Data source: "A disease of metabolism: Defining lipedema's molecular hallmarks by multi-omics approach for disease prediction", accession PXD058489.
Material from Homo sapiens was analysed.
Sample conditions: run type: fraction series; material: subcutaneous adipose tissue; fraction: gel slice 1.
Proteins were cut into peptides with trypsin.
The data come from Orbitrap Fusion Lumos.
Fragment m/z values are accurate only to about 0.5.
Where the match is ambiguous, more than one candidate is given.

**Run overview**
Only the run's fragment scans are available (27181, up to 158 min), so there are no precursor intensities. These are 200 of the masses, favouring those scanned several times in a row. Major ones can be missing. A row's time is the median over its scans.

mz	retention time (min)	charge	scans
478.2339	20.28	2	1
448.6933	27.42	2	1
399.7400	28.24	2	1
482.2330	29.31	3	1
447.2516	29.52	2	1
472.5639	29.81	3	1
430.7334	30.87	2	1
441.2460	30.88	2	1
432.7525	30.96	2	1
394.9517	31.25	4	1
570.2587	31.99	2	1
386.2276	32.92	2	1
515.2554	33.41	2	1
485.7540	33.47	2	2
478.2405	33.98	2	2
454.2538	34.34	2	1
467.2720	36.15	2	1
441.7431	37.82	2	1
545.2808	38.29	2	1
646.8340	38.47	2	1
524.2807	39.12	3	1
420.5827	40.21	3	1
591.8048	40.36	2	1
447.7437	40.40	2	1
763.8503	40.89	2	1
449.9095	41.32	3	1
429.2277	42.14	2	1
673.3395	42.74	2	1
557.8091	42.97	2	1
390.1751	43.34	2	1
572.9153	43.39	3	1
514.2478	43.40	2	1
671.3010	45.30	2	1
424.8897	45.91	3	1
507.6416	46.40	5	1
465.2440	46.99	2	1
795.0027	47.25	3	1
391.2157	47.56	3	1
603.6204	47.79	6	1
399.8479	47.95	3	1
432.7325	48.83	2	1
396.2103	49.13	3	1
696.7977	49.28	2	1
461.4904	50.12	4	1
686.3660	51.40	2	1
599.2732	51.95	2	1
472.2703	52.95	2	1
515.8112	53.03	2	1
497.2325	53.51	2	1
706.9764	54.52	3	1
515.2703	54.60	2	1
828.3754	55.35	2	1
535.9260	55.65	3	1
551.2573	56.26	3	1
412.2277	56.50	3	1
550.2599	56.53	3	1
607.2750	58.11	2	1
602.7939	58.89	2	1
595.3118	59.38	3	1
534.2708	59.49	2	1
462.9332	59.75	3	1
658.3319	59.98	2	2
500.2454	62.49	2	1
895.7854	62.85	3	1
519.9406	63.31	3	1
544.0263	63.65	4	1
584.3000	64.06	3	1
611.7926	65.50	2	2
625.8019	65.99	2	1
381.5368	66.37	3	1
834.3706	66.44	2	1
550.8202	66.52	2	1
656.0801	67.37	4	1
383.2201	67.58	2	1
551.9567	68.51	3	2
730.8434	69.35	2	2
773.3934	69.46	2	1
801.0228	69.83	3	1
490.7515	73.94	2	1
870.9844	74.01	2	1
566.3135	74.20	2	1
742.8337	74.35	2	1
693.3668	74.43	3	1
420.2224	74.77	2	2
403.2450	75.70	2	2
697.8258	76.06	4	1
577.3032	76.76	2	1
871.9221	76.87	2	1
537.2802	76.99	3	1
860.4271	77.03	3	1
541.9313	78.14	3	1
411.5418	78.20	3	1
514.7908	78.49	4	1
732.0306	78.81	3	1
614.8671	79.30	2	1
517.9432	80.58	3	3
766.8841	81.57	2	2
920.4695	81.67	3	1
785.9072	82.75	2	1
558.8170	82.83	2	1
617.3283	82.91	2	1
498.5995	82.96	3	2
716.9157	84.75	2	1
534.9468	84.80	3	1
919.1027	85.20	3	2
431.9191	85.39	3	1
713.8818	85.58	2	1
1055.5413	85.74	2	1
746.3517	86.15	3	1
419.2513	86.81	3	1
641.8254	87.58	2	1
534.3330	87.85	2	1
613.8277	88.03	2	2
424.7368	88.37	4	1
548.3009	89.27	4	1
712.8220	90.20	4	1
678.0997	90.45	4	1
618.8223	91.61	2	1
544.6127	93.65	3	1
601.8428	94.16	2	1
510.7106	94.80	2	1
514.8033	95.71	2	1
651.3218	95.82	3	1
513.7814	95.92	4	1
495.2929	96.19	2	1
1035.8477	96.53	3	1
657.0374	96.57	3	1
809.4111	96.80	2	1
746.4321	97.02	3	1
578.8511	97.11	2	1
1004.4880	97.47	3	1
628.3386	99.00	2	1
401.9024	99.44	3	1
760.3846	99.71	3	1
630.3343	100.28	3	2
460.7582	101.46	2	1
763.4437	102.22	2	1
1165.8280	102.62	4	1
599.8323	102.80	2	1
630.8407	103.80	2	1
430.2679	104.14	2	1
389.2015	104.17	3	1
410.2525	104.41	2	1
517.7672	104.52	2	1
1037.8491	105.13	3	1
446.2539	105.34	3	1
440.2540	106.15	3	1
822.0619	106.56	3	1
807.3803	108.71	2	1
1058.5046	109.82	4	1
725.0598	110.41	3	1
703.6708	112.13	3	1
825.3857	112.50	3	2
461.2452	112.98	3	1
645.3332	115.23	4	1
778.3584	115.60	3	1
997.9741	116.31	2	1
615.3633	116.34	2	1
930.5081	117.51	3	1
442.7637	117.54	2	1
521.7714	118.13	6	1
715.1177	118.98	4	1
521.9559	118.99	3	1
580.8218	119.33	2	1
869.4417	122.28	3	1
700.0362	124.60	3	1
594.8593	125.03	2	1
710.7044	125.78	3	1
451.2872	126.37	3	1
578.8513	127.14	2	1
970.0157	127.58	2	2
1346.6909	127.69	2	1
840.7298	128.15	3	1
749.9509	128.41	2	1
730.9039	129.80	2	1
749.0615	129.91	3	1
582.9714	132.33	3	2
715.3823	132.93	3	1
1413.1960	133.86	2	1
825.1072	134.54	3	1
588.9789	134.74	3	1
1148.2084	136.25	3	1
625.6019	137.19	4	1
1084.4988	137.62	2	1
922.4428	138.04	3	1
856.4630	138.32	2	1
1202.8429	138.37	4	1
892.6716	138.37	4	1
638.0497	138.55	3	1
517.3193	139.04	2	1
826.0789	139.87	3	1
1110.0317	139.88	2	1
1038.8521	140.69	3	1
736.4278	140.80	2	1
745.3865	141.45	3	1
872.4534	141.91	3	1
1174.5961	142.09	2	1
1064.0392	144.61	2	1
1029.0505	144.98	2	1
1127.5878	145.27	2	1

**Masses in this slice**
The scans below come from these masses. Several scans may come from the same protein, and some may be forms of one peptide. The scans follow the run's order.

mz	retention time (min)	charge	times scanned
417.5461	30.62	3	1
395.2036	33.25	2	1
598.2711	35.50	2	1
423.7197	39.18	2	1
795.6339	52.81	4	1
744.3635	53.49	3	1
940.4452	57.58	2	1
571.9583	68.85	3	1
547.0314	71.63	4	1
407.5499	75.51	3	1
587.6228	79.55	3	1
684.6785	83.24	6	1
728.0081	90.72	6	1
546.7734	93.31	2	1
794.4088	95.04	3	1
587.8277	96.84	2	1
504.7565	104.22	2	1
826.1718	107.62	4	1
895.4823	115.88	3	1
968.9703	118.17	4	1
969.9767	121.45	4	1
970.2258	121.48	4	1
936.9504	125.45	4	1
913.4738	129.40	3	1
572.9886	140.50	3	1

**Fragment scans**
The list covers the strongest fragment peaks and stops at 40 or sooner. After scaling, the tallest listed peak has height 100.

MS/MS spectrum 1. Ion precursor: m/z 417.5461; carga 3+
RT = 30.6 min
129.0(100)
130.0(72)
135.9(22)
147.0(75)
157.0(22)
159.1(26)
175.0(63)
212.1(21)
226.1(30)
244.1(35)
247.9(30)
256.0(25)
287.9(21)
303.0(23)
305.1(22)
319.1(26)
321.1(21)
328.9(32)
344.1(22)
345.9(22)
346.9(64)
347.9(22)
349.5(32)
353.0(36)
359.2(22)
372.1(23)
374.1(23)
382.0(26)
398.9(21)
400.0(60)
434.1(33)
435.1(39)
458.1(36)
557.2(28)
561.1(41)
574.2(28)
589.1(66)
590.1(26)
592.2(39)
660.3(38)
Proposed sequence: KDSSQLGTDATK - near certain
What each peak is: 147.0 -> y1 +K, 247.9 -> y2 +T, 319.1 -> y3 +A, 434.1 -> y4 +D, 592.2 -> y6 +GT, 353.0 -> y7^2+ +L, 244.1 -> b2 +KD, 129.0 -> y1-H2O, 574.2 -> y6-H2O, 344.1 -> y7-H2O^2+, 226.1 -> b2-H2O, 321.1 -> b6-H2O^2+, 303.0 -> a3

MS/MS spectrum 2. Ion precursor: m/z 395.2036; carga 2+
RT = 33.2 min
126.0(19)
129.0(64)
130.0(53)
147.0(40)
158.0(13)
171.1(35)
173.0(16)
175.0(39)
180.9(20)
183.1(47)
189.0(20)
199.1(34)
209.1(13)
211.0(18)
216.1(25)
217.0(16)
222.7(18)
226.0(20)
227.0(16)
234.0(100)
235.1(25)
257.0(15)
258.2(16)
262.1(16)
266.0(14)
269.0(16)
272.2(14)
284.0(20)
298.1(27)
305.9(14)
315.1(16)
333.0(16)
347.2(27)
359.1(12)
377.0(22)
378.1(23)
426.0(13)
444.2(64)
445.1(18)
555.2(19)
Proposed sequence: ESEPLSK - near certain
What each peak is: 147.0 -> y1 +K, 234.0 -> y2 +S, 347.2 -> y3 +L, 444.2 -> y4 +P, 222.7 -> y4^2+, 129.0 -> y1-H2O, 555.2 -> y5-H2O, 199.1 -> b2-H2O, 189.0 -> a2, 445.1 -> y4 isotope

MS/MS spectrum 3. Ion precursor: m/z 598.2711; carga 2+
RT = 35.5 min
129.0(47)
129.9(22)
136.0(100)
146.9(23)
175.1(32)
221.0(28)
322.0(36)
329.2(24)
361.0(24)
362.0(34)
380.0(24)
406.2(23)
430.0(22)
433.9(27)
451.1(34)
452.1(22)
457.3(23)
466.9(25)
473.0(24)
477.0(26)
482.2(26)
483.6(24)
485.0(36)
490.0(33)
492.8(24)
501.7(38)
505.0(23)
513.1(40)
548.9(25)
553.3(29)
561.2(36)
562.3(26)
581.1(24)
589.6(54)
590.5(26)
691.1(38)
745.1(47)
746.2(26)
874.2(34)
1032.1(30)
Proposed sequence: RQSEEDEFR - near certain
What each peak is: 175.1 -> y1 +R, 322.0 -> y2 +F, 451.1 -> y3 +E, 745.1 -> b6, 874.2 -> b7 +E, 129.0 -> a1, 746.2 -> b6 isotope

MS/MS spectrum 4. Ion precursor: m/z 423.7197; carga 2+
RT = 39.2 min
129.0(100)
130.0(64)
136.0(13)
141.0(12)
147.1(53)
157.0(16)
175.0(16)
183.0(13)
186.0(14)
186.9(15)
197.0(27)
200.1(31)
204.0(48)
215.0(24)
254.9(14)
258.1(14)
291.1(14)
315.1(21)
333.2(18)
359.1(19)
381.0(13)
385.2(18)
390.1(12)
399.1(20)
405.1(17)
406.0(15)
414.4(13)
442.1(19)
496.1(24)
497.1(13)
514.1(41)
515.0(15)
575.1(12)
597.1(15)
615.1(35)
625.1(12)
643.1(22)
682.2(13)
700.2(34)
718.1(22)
Proposed sequence: no confident match

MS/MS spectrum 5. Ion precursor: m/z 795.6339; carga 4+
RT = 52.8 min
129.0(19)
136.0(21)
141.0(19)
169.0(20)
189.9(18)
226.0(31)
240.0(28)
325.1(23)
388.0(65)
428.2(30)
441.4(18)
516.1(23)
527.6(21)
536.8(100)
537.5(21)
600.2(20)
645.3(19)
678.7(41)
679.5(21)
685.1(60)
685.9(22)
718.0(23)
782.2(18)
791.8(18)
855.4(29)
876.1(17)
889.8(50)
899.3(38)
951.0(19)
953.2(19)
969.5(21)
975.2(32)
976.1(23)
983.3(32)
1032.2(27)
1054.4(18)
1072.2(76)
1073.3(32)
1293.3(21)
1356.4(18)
Proposed sequence: none found

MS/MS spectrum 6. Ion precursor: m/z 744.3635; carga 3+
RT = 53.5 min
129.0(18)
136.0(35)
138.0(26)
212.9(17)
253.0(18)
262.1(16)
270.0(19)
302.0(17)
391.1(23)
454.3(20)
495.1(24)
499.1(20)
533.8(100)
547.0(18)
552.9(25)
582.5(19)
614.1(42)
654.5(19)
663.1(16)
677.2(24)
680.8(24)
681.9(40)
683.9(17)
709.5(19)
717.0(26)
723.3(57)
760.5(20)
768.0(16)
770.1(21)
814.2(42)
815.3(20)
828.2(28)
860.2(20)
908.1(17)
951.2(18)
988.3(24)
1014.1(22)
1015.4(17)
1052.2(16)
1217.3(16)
Proposed sequence: LRGTADVTHDLQEM(+15.99)KEESR - near certain
What each peak is: 262.1 -> y2 +SR, 391.1 -> y3 +E, 1052.2 -> y8, 270.0 -> b2 +LR, 136.0 -> b2^2+, 499.1 -> b5 +GTA, 614.1 -> b6 +D, 814.2 -> b8 +VT, 951.2 -> b9 +H, 533.8 -> b10^2+ +D, 253.0 -> b2-NH3, 654.5 -> b12^2+ or y17^3+, 709.5 -> y11^2+ or b13-H2O^2+, 815.3 -> b8 isotope

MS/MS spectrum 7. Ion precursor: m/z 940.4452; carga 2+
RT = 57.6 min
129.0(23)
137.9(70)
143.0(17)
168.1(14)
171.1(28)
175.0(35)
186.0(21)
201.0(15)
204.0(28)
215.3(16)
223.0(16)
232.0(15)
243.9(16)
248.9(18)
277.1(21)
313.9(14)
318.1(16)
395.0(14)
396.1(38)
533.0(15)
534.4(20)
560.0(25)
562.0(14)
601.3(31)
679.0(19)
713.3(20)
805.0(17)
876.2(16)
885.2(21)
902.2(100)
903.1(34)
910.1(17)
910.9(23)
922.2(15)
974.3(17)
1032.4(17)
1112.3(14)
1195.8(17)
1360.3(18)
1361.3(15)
Proposed sequence: GIM(+15.99)TTGSGQEPGQSGTSLR - very likely
What each peak is: 175.0 -> y1 +R, 533.0 -> y5, 805.0 -> y8 +GQS, 902.2 -> y9 +P, 1360.3 -> y14, 171.1 -> b2 +GI, 318.1 -> b3 +M(+15.99), 885.2 -> y9-NH3, 143.0 -> a2, 903.1 -> y9 isotope, 1361.3 -> y14 isotope

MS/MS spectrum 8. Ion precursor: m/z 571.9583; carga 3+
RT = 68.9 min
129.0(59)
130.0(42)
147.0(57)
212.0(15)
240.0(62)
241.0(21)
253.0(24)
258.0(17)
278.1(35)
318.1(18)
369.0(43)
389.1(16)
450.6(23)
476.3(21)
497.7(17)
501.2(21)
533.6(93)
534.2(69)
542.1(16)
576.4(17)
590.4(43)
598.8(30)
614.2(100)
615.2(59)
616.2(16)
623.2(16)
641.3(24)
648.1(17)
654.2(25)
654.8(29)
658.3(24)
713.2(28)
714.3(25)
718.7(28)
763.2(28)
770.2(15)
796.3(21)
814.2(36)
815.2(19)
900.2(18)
Compared with scan 6, this peptide measures about 517.22 Da lighter. The peaks in common include scan 6's b6, b8 and b10^2+.
Proposed sequence: LRGTADVTHDLQEMK - near certain
What each peak is: 147.0 -> y1 +K, 278.1 -> y2 +M, 648.1 -> y5 +LQE, 763.2 -> y6 +D, 450.6 -> y7^2+ +H, 501.2 -> y8^2+ +T, 614.2 -> b6, 713.2 -> b7 +V, 814.2 -> b8 +T, 476.3 -> b9^2+ +H, 533.6 -> b10^2+ +D, 590.4 -> b11^2+ +L, 654.8 -> b12^2+ +Q, 718.7 -> b13^2+ +E, 129.0 -> y1-H2O, 389.1 -> y3-H2O, 253.0 -> b2-NH3, 815.2 -> b8 isotope

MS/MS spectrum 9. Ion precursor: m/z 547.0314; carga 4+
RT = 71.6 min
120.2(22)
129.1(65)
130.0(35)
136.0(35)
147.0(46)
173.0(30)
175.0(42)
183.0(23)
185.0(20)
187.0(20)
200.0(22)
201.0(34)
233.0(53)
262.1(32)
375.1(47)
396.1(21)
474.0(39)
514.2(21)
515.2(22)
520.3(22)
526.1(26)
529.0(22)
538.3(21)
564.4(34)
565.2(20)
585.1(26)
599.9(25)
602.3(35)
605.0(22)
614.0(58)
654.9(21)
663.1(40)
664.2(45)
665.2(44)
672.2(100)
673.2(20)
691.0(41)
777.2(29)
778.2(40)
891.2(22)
Proposed sequence: DGGDKKEPTQAVVEEQVLDK - near certain
What each peak is: 147.0 -> y1 +K, 262.1 -> y2 +D, 375.1 -> y3 +L, 602.3 -> y5 +QV, 691.0 -> y19^3+, 173.0 -> b2 +DG, 529.0 -> b10^2+, 564.4 -> b11^2+ +A, 614.0 -> b12^2+ +V, 663.1 -> b13^2+ +V, 129.1 -> y1-H2O, 605.0 -> b12-H2O^2+

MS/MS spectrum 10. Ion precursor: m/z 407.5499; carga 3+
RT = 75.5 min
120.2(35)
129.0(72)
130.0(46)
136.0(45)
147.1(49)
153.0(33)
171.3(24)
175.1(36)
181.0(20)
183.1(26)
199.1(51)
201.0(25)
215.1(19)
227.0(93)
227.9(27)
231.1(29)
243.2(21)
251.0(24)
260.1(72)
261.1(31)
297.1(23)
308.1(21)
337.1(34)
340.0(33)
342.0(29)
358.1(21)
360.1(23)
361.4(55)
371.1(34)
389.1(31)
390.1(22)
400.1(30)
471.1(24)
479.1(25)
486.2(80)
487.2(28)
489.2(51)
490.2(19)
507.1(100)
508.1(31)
Proposed sequence: KSGSFPMPELK - near certain
What each peak is: 147.1 -> y1 +K, 260.1 -> y2 +L, 389.1 -> y3 +E, 486.2 -> y4 +P, 358.1 -> y6^2+ +PM, 360.1 -> b4, 507.1 -> b5 +F, 129.0 -> y1-H2O, 342.0 -> b4-H2O, 487.2 -> y4 isotope, 508.1 -> b5 isotope

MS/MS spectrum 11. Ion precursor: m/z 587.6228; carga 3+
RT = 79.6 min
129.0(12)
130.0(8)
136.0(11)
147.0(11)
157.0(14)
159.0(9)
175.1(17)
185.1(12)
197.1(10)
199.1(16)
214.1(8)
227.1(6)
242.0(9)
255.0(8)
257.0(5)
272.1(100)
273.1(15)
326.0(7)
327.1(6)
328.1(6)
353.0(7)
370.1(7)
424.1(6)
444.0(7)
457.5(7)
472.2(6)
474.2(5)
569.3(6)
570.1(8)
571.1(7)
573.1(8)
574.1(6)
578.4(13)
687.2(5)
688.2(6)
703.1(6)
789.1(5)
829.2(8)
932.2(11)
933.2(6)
Proposed sequence: LLQQLAM(+15.99)TGSEEGDPR - near certain
What each peak is: 175.1 -> y1 +R, 272.1 -> y2 +P, 444.0 -> y4 +GD, 573.1 -> y5 +E, 789.1 -> y7 +SE, 474.2 -> y9^2+ +TG, 227.1 -> b2 +LL, 242.0 -> b4^2+ +QQ, 157.0 -> y1-H2O, 255.0 -> y2-NH3, 370.1 -> y3-NH3, 829.2 -> y8-NH3, 199.1 -> a2

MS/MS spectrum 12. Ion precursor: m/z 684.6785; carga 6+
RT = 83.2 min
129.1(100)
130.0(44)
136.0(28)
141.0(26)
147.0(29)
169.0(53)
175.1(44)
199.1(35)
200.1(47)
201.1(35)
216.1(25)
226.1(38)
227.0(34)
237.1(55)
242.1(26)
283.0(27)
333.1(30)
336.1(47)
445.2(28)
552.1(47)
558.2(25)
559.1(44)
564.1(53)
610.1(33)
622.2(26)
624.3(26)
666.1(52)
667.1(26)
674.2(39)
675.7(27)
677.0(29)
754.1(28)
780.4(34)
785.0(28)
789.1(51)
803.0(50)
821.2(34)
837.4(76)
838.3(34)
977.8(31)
Proposed sequence: VHVSEEGTEPEAM(+15.99)LQVLGPKPALPAGTEDTAKEDAANRK isolated at M+1 - likely / VHVSEEGTEPEAM(+15.99)LQ(+0.98)VLGPKPALPAGTEDTAKEDAANRK - long shot
A deamidated peptide is hard to tell from a heavier isotope of the unmodified one.
What each peak is for the leading candidate: 147.0 -> y1 +K, 559.1 -> y5, 674.2 -> y6 +D, 837.4 -> y16^2+, 977.8 -> y19^2+ +PAL, 237.1 -> b2 +VH, 336.1 -> b3 +V, 169.0 -> b3^2+, 552.1 -> b5 +SE, 129.1 -> y1-H2O, 624.3 -> b12-H2O^2+

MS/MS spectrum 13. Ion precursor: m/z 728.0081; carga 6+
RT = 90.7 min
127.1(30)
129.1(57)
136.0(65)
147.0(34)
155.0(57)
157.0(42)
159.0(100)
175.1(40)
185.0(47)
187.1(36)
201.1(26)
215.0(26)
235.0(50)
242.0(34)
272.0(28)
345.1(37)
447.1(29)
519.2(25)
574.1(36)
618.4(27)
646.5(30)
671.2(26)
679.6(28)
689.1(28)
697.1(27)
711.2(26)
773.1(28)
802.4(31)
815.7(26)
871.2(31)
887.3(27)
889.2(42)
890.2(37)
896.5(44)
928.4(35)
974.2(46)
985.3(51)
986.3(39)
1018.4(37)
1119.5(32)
Proposed sequence: SVPGITSTPHPM(+15.99)DHPSAFYSPPHN(+0.98)GLLTDHHESLDNDVAR - toss-up / SVP(+15.99)GITSTPHPMDHPSAFYSPPHN(+0.98)GLLTDHHESLDNDVAR - long shot
The fragments leave the site open.
What each peak is for the leading candidate: 175.1 -> y1 +R, 345.1 -> y3 +VA, 574.1 -> y5 +ND, 689.1 -> y6 +D, 802.4 -> y7 +L, 889.2 -> y8 +S, 1018.4 -> y9 +E, 896.5 -> y16^2+, 1119.5 -> y20^2+, 187.1 -> b2 +SV, 157.0 -> y1-H2O, 671.2 -> y6-H2O, 159.0 -> a2, 136.0 -> imm(Y)

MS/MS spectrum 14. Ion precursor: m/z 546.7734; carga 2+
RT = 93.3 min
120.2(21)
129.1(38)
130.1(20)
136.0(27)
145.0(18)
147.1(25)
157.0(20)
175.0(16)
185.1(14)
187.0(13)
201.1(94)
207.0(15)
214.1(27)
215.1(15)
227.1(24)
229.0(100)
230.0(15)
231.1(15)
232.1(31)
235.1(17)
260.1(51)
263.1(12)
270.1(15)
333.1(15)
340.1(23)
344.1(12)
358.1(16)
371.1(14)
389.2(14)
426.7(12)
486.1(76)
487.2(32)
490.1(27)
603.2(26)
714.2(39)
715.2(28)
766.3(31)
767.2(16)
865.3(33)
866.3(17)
Relative to scan 10, the neutral mass is about 128.10 Da lighter. Shared peaks include that scan's y1, y2, y3 and y4. Shifted by that mass: scan 10's b4 to 232.1 (b3 here).
Proposed sequence: SGSFPMPELK - near certain
What each peak is: 147.1 -> y1 +K, 260.1 -> y2 +L, 389.2 -> y3 +E, 486.1 -> y4 +P, 714.2 -> y6 +PM, 145.0 -> b2 +SG, 232.1 -> b3 +S, 129.1 -> y1-H2O, 214.1 -> b3-H2O, 487.2 -> y4 isotope

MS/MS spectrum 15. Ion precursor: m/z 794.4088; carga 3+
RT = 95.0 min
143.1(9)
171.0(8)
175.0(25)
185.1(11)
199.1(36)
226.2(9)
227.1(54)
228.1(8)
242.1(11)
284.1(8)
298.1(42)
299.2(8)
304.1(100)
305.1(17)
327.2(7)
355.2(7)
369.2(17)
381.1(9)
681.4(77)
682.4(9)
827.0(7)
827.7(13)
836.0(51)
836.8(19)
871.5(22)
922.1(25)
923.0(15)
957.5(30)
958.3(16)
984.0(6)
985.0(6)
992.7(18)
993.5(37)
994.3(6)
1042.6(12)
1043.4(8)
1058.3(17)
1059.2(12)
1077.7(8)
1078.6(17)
Proposed sequence: LLAVAATAPPDAPNREEVFDER - near certain
What each peak is: 175.0 -> y1 +R, 304.1 -> y2 +E, 284.1 -> y4^2+ +FD, 681.4 -> y11^2+, 836.0 -> y14^2+ +PPD, 871.5 -> y15^2+ +A, 922.1 -> y16^2+ +T, 957.5 -> y17^2+ +A, 993.5 -> y18^2+ +A, 1042.6 -> y19^2+ +V, 227.1 -> b2 +LL, 298.1 -> b3 +A, 827.0 -> y14-H2O^2+, 984.0 -> y18-H2O^2+, 199.1 -> a2

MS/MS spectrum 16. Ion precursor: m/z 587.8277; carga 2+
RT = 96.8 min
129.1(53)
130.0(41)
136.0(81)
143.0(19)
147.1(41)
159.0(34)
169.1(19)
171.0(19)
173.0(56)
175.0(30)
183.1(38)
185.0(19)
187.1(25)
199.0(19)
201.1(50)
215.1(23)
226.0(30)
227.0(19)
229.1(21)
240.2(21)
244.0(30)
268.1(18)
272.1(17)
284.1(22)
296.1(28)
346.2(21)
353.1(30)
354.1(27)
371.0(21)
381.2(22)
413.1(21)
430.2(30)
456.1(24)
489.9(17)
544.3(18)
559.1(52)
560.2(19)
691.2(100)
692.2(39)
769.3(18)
Proposed sequence: EALGIPAAASFK - very likely
What each peak is: 147.1 -> y1 +K, 381.2 -> y3 +SF, 691.2 -> y7, 346.2 -> y7^2+, 201.1 -> b2 +EA, 371.0 -> b4 +LG, 129.1 -> y1-H2O, 183.1 -> b2-H2O, 296.1 -> b3-H2O, 353.1 -> b4-H2O, 173.0 -> a2, 692.2 -> y7 isotope

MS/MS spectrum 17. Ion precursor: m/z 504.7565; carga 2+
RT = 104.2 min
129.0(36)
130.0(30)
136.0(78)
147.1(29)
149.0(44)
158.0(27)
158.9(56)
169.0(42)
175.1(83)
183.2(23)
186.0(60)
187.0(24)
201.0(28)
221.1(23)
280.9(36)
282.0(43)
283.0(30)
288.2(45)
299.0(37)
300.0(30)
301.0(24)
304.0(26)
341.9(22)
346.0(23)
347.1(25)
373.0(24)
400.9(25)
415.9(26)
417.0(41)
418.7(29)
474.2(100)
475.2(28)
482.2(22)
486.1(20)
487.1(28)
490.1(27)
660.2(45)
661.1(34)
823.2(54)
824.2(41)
Proposed sequence: ANYWWLR - very likely
What each peak is: 175.1 -> y1 +R, 288.2 -> y2 +L, 474.2 -> y3 +W, 660.2 -> y4 +W, 823.2 -> y5 +Y, 186.0 -> b2 +AN, 169.0 -> b2-NH3, 158.0 -> a2 or y1-NH3, 136.0 -> imm(Y), 158.9 -> imm(W), 475.2 -> y3 isotope

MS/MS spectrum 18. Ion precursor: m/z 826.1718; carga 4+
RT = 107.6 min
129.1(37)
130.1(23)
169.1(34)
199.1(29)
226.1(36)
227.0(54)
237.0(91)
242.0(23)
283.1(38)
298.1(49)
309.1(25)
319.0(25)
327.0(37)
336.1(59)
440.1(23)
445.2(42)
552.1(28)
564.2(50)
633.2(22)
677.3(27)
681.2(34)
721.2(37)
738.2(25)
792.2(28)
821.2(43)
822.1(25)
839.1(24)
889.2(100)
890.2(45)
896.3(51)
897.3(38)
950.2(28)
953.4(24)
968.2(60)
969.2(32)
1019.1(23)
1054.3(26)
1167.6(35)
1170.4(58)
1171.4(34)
Proposed sequence: VHVSEEGTEPEAMLQVLGPKPALPAGTEDTAK - near certain
What each peak is: 319.0 -> y3 +TAK, 721.2 -> y7, 792.2 -> y8 +A, 889.2 -> y9 +P, 445.2 -> y9^2+, 1170.4 -> y12 +PAL, 953.4 -> y19^2+, 1019.1 -> y20^2+ +M, 1054.3 -> y21^2+ +A, 1167.6 -> y23^2+ +PE, 237.0 -> b2 +VH, 336.1 -> b3 +V, 552.1 -> b5 +SE, 681.2 -> b6 +E, 738.2 -> b7 +G, 839.1 -> b8 +T, 968.2 -> b9 +E, 633.2 -> b12^2+ +PEA, 129.1 -> y1-H2O, 950.2 -> b9-H2O, 890.2 -> y9 isotope, 969.2 -> b9 isotope, 1171.4 -> y12 isotope

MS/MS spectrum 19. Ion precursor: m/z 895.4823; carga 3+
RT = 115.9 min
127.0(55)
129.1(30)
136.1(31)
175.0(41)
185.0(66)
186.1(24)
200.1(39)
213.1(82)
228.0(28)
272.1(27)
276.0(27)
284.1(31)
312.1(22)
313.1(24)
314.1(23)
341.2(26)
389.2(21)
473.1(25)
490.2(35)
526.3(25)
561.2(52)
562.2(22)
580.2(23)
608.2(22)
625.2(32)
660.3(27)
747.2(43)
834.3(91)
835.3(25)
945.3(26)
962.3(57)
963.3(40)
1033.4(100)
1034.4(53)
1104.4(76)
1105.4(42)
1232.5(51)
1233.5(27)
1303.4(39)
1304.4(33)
Proposed sequence: (+42.01)-AVISLLFLAVM(+15.99)YVVHHPLM(+15.99)VSDR - toss-up / TSFDKPDQMAALFKRLSSVDSVLK isolated at M+1 - long shot
The evidence is split between these peptides.
What each peak is for the leading candidate: 175.0 -> y1 +R, 312.1 -> y5^2+, 213.1 -> b2 +(+42.01)-AV, 526.3 -> b5 +ISL, 272.1 -> y2-H2O, 185.0 -> a2, 136.1 -> imm(Y)

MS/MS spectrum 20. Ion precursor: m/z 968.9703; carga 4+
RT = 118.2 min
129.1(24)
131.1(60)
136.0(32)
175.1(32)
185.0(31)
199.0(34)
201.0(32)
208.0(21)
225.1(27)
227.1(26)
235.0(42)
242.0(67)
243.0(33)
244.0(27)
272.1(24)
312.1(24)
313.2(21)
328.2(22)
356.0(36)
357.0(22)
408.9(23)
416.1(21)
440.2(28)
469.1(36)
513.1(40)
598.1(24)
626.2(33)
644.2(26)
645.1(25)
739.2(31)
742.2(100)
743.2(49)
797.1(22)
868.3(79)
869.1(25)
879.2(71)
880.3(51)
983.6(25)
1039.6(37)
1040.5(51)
Proposed sequence: LQGSELSLVPHYDILEPEELAENTSGGDHPSTQGPR - toss-up
What each peak is: 175.1 -> y1 +R, 272.1 -> y2 +P, 742.2 -> y7, 879.2 -> y8 +H, 598.1 -> y12^2+, 1039.6 -> y20^2+, 242.0 -> b2 +LQ, 312.1 -> y3-NH3, 225.1 -> b2-NH3, 440.2 -> y8^2+ or y4-NH3, 136.0 -> imm(Y), 743.2 -> y7 isotope, 880.3 -> y8 isotope

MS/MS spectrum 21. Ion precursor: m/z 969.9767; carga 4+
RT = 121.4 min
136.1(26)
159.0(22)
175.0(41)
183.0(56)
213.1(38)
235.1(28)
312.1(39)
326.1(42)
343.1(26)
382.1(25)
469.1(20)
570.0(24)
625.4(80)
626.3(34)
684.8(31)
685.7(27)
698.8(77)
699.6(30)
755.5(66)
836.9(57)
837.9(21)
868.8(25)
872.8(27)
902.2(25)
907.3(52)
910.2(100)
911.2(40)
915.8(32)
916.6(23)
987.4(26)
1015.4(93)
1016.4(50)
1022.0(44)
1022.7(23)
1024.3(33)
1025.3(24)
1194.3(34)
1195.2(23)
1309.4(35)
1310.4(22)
Proposed sequence: EGRPVYISLPHFLYASPDVSEPIDGLNPNEEEHR - near certain
What each peak is: 175.0 -> y1 +R, 312.1 -> y2 +H, 570.0 -> y4 +EE, 910.2 -> y7 +PNE, 1024.3 -> y8 +N, 1194.3 -> y10 +GL, 1309.4 -> y11 +D, 868.8 -> y15^2+, 343.1 -> b3 +EGR, 902.2 -> b8, 1015.4 -> b9 +L, 625.4 -> b11^2+ +PH, 698.8 -> b12^2+ +F, 755.5 -> b13^2+ +L, 836.9 -> b14^2+ +Y, 872.8 -> b15^2+ +A, 915.8 -> b16^2+ +S, 1022.0 -> b18^2+ +PD, 159.0 -> a2, 987.4 -> a9, 136.1 -> imm(Y), 911.2 -> y7 isotope, 1016.4 -> b9 isotope, 1025.3 -> y8 isotope, 1195.2 -> y10 isotope, 1310.4 -> y11 isotope

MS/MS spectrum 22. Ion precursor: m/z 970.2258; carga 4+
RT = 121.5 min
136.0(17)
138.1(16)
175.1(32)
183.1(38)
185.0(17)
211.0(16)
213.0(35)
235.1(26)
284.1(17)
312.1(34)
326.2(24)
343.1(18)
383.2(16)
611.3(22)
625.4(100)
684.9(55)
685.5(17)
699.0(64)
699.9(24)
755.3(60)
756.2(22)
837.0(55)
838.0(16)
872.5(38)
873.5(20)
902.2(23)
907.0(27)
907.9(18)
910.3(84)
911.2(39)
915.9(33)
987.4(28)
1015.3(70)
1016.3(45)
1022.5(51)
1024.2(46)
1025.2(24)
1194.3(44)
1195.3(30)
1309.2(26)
Proposed sequence: EGRPVYISLPHFLYASPDVSEPIDGLNPNEEEHR isolated at M+1 - likely / EGRPVYISLPHFLYASPDVSEPIDGLNPN(+0.98)EEEHR - long shot / EGRPVYISLPHFLYASPDVSEPIDGLN(+0.98)PNEEEHR - long shot
What each peak is for the leading candidate: 175.1 -> y1 +R, 312.1 -> y2 +H, 910.3 -> y7, 1024.2 -> y8 +N, 1194.3 -> y10 +GL, 1309.2 -> y11 +D, 343.1 -> b3 +EGR, 902.2 -> b8, 1015.3 -> b9 +L, 625.4 -> b11^2+ +PH, 755.3 -> b13^2+ +FL, 837.0 -> b14^2+ +Y, 872.5 -> b15^2+ +A, 915.9 -> b16^2+ +S, 907.0 -> b16-H2O^2+, 987.4 -> a9, 699.0 -> y5 or b12^2+, 1022.5 -> b18^2+ or b28^3+, 136.0 -> imm(Y), 911.2 -> y7 isotope, 1016.3 -> b9 isotope, 1025.2 -> y8 isotope, 1195.3 -> y10 isotope

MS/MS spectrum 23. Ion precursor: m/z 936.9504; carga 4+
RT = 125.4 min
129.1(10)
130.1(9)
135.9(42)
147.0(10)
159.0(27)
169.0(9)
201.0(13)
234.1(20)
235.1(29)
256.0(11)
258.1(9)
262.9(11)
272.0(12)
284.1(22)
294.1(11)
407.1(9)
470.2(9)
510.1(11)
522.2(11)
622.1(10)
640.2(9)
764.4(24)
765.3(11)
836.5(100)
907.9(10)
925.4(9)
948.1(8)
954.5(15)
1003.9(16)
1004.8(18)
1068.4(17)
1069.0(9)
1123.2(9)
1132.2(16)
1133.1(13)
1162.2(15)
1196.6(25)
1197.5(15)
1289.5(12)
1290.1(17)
Proposed sequence: YVEAAWYPWWEQQGFFKPEYGRPNVSAANPR isolated at M+1 - very likely
What each peak is: 272.0 -> y2 +PR, 925.4 -> y9, 764.4 -> y14^2+, 1003.9 -> y18^2+, 1068.4 -> y19^2+ +Q, 1132.2 -> y20^2+ +Q, 1196.6 -> y21^2+ +E, 1289.5 -> y22^2+ +W, 954.5 -> y24^3+ +PW, 262.9 -> b2 +YV, 1123.2 -> y20-H2O^2+, 235.1 -> a2, 135.9 -> imm(Y), 159.0 -> imm(W)

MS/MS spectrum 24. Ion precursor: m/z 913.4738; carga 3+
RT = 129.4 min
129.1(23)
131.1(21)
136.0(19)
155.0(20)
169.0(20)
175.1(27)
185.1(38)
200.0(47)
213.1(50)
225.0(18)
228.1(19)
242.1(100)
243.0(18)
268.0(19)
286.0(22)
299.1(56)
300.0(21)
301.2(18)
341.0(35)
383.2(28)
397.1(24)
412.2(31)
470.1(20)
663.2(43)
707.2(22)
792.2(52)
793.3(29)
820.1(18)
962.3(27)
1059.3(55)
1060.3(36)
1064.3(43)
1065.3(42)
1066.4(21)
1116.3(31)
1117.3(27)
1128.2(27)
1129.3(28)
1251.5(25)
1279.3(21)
Proposed sequence: NQQILLHTDFLYYLTPDGQRFR - toss-up / LVSDHRDSGVTVNGELIGAPAPPNGHK isolated at M+1 - long shot
The evidence is split between these peptides.
What each peak is for the leading candidate: 175.1 -> y1 +R, 663.2 -> y5, 1128.2 -> y18^2+, 225.0 -> b2-H2O, 136.0 -> imm(Y)

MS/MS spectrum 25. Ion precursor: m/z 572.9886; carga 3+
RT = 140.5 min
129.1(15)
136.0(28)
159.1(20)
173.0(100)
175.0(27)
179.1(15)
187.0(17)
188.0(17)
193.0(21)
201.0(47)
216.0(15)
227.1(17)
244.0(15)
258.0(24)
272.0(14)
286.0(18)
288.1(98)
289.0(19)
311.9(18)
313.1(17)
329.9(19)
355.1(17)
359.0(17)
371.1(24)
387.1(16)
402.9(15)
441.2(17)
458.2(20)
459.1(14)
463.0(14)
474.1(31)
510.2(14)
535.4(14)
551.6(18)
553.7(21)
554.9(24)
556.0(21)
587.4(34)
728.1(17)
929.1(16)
Proposed sequence: SLGEISALTSK(+43.01)LADLR - very likely
What each peak is: 175.0 -> y1 +R, 288.1 -> y2 +L, 474.1 -> y4 +AD, 587.4 -> y5 +L, 201.0 -> b2 +SL, 258.0 -> b3 +G, 387.1 -> b4 +E, 173.0 -> a2

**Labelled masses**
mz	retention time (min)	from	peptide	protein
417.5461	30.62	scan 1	KDSSQLGTDATK	EPB41L2
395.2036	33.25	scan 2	ESEPLSK	SLC16A7
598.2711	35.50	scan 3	RQSEEDEFR	PALM2AKAP2
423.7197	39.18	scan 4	unknown	-
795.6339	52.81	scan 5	unknown	-
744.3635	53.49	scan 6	LRGTADVTHDLQEM(+15.99)KEESR	SLC2A1
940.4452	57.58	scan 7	GIM(+15.99)TTGSGQEPGQSGTSLR	PARP10
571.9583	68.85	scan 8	LRGTADVTHDLQEMK	SLC2A1
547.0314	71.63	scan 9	DGGDKKEPTQAVVEEQVLDK	EPB41L2
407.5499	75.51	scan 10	KSGSFPMPELK	ITGA1
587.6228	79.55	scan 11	LLQQLAM(+15.99)TGSEEGDPR	GAPVD1
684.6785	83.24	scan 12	VHVSEEGTEPEAM(+15.99)LQVLGPKPALPAGTEDTAKEDAANRK isolated at M+1 (uncertain)	GSN
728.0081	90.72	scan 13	SVPGITSTPHPM(+15.99)DHPSAFYSPPHN(+0.98)GLLTDHHESLDNDVAR (uncertain)	PALM2AKAP2, if the peptide is right
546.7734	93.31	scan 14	SGSFPMPELK	ITGA1
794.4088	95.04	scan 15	LLAVAATAPPDAPNREEVFDER	VCL
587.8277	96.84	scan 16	EALGIPAAASFK	ATIC
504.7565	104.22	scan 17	ANYWWLR	ATIC
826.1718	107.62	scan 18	VHVSEEGTEPEAMLQVLGPKPALPAGTEDTAK	GSN
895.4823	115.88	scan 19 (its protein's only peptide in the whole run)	(+42.01)-AVISLLFLAVM(+15.99)YVVHHPLM(+15.99)VSDR (only a guess)	ITPRIPL1, if the peptide is right (rests on one peptide)
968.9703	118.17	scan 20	LQGSELSLVPHYDILEPEELAENTSGGDHPSTQGPR (uncertain)	PARP10, if the peptide is right
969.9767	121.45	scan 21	EGRPVYISLPHFLYASPDVSEPIDGLNPNEEEHR	CD36
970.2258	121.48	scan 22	EGRPVYISLPHFLYASPDVSEPIDGLNPNEEEHR isolated at M+1 (modification uncertain)	CD36
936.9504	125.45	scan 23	YVEAAWYPWWEQQGFFKPEYGRPNVSAANPR isolated at M+1	VARS1
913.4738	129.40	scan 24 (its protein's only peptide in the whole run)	NQQILLHTDFLYYLTPDGQRFR (uncertain)	CYP4F11, if the peptide is right (rests on one peptide)
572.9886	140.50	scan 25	SLGEISALTSK(+43.01)LADLR	VCL

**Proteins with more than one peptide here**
- Scans 1 and 9: 2 peptides of Band 4.1-like protein 2 (EPB41L2, O43491). These scans cover residues 13-24 and 95-114 of its 1005 residues.
- Scans 6 and 8: 2 peptides of Solute carrier family 2, facilitated glucose transporter member 1 (SLC2A1, P11166). These scans cover residues 231-249 of its 492 residues.
- Scans 10 and 14: 2 peptides of Integrin alpha-1 (ITGA1, P56199). These scans cover residues 991-1001 of its 1179 residues.
- Scans 12 and 18: 2 peptides of Gelsolin (GSN, P06396). These scans cover residues 258-296 of its 782 residues.
- Scans 15 and 25: 2 peptides of Vinculin (VCL, P18206). These scans cover residues 434-449 and 608-629 of its 1134 residues.
- Scans 16 and 17: 2 peptides of Bifunctional purine biosynthesis protein ATIC (ATIC, P31939). These scans cover residues 255-266 and 462-468 of its 592 residues.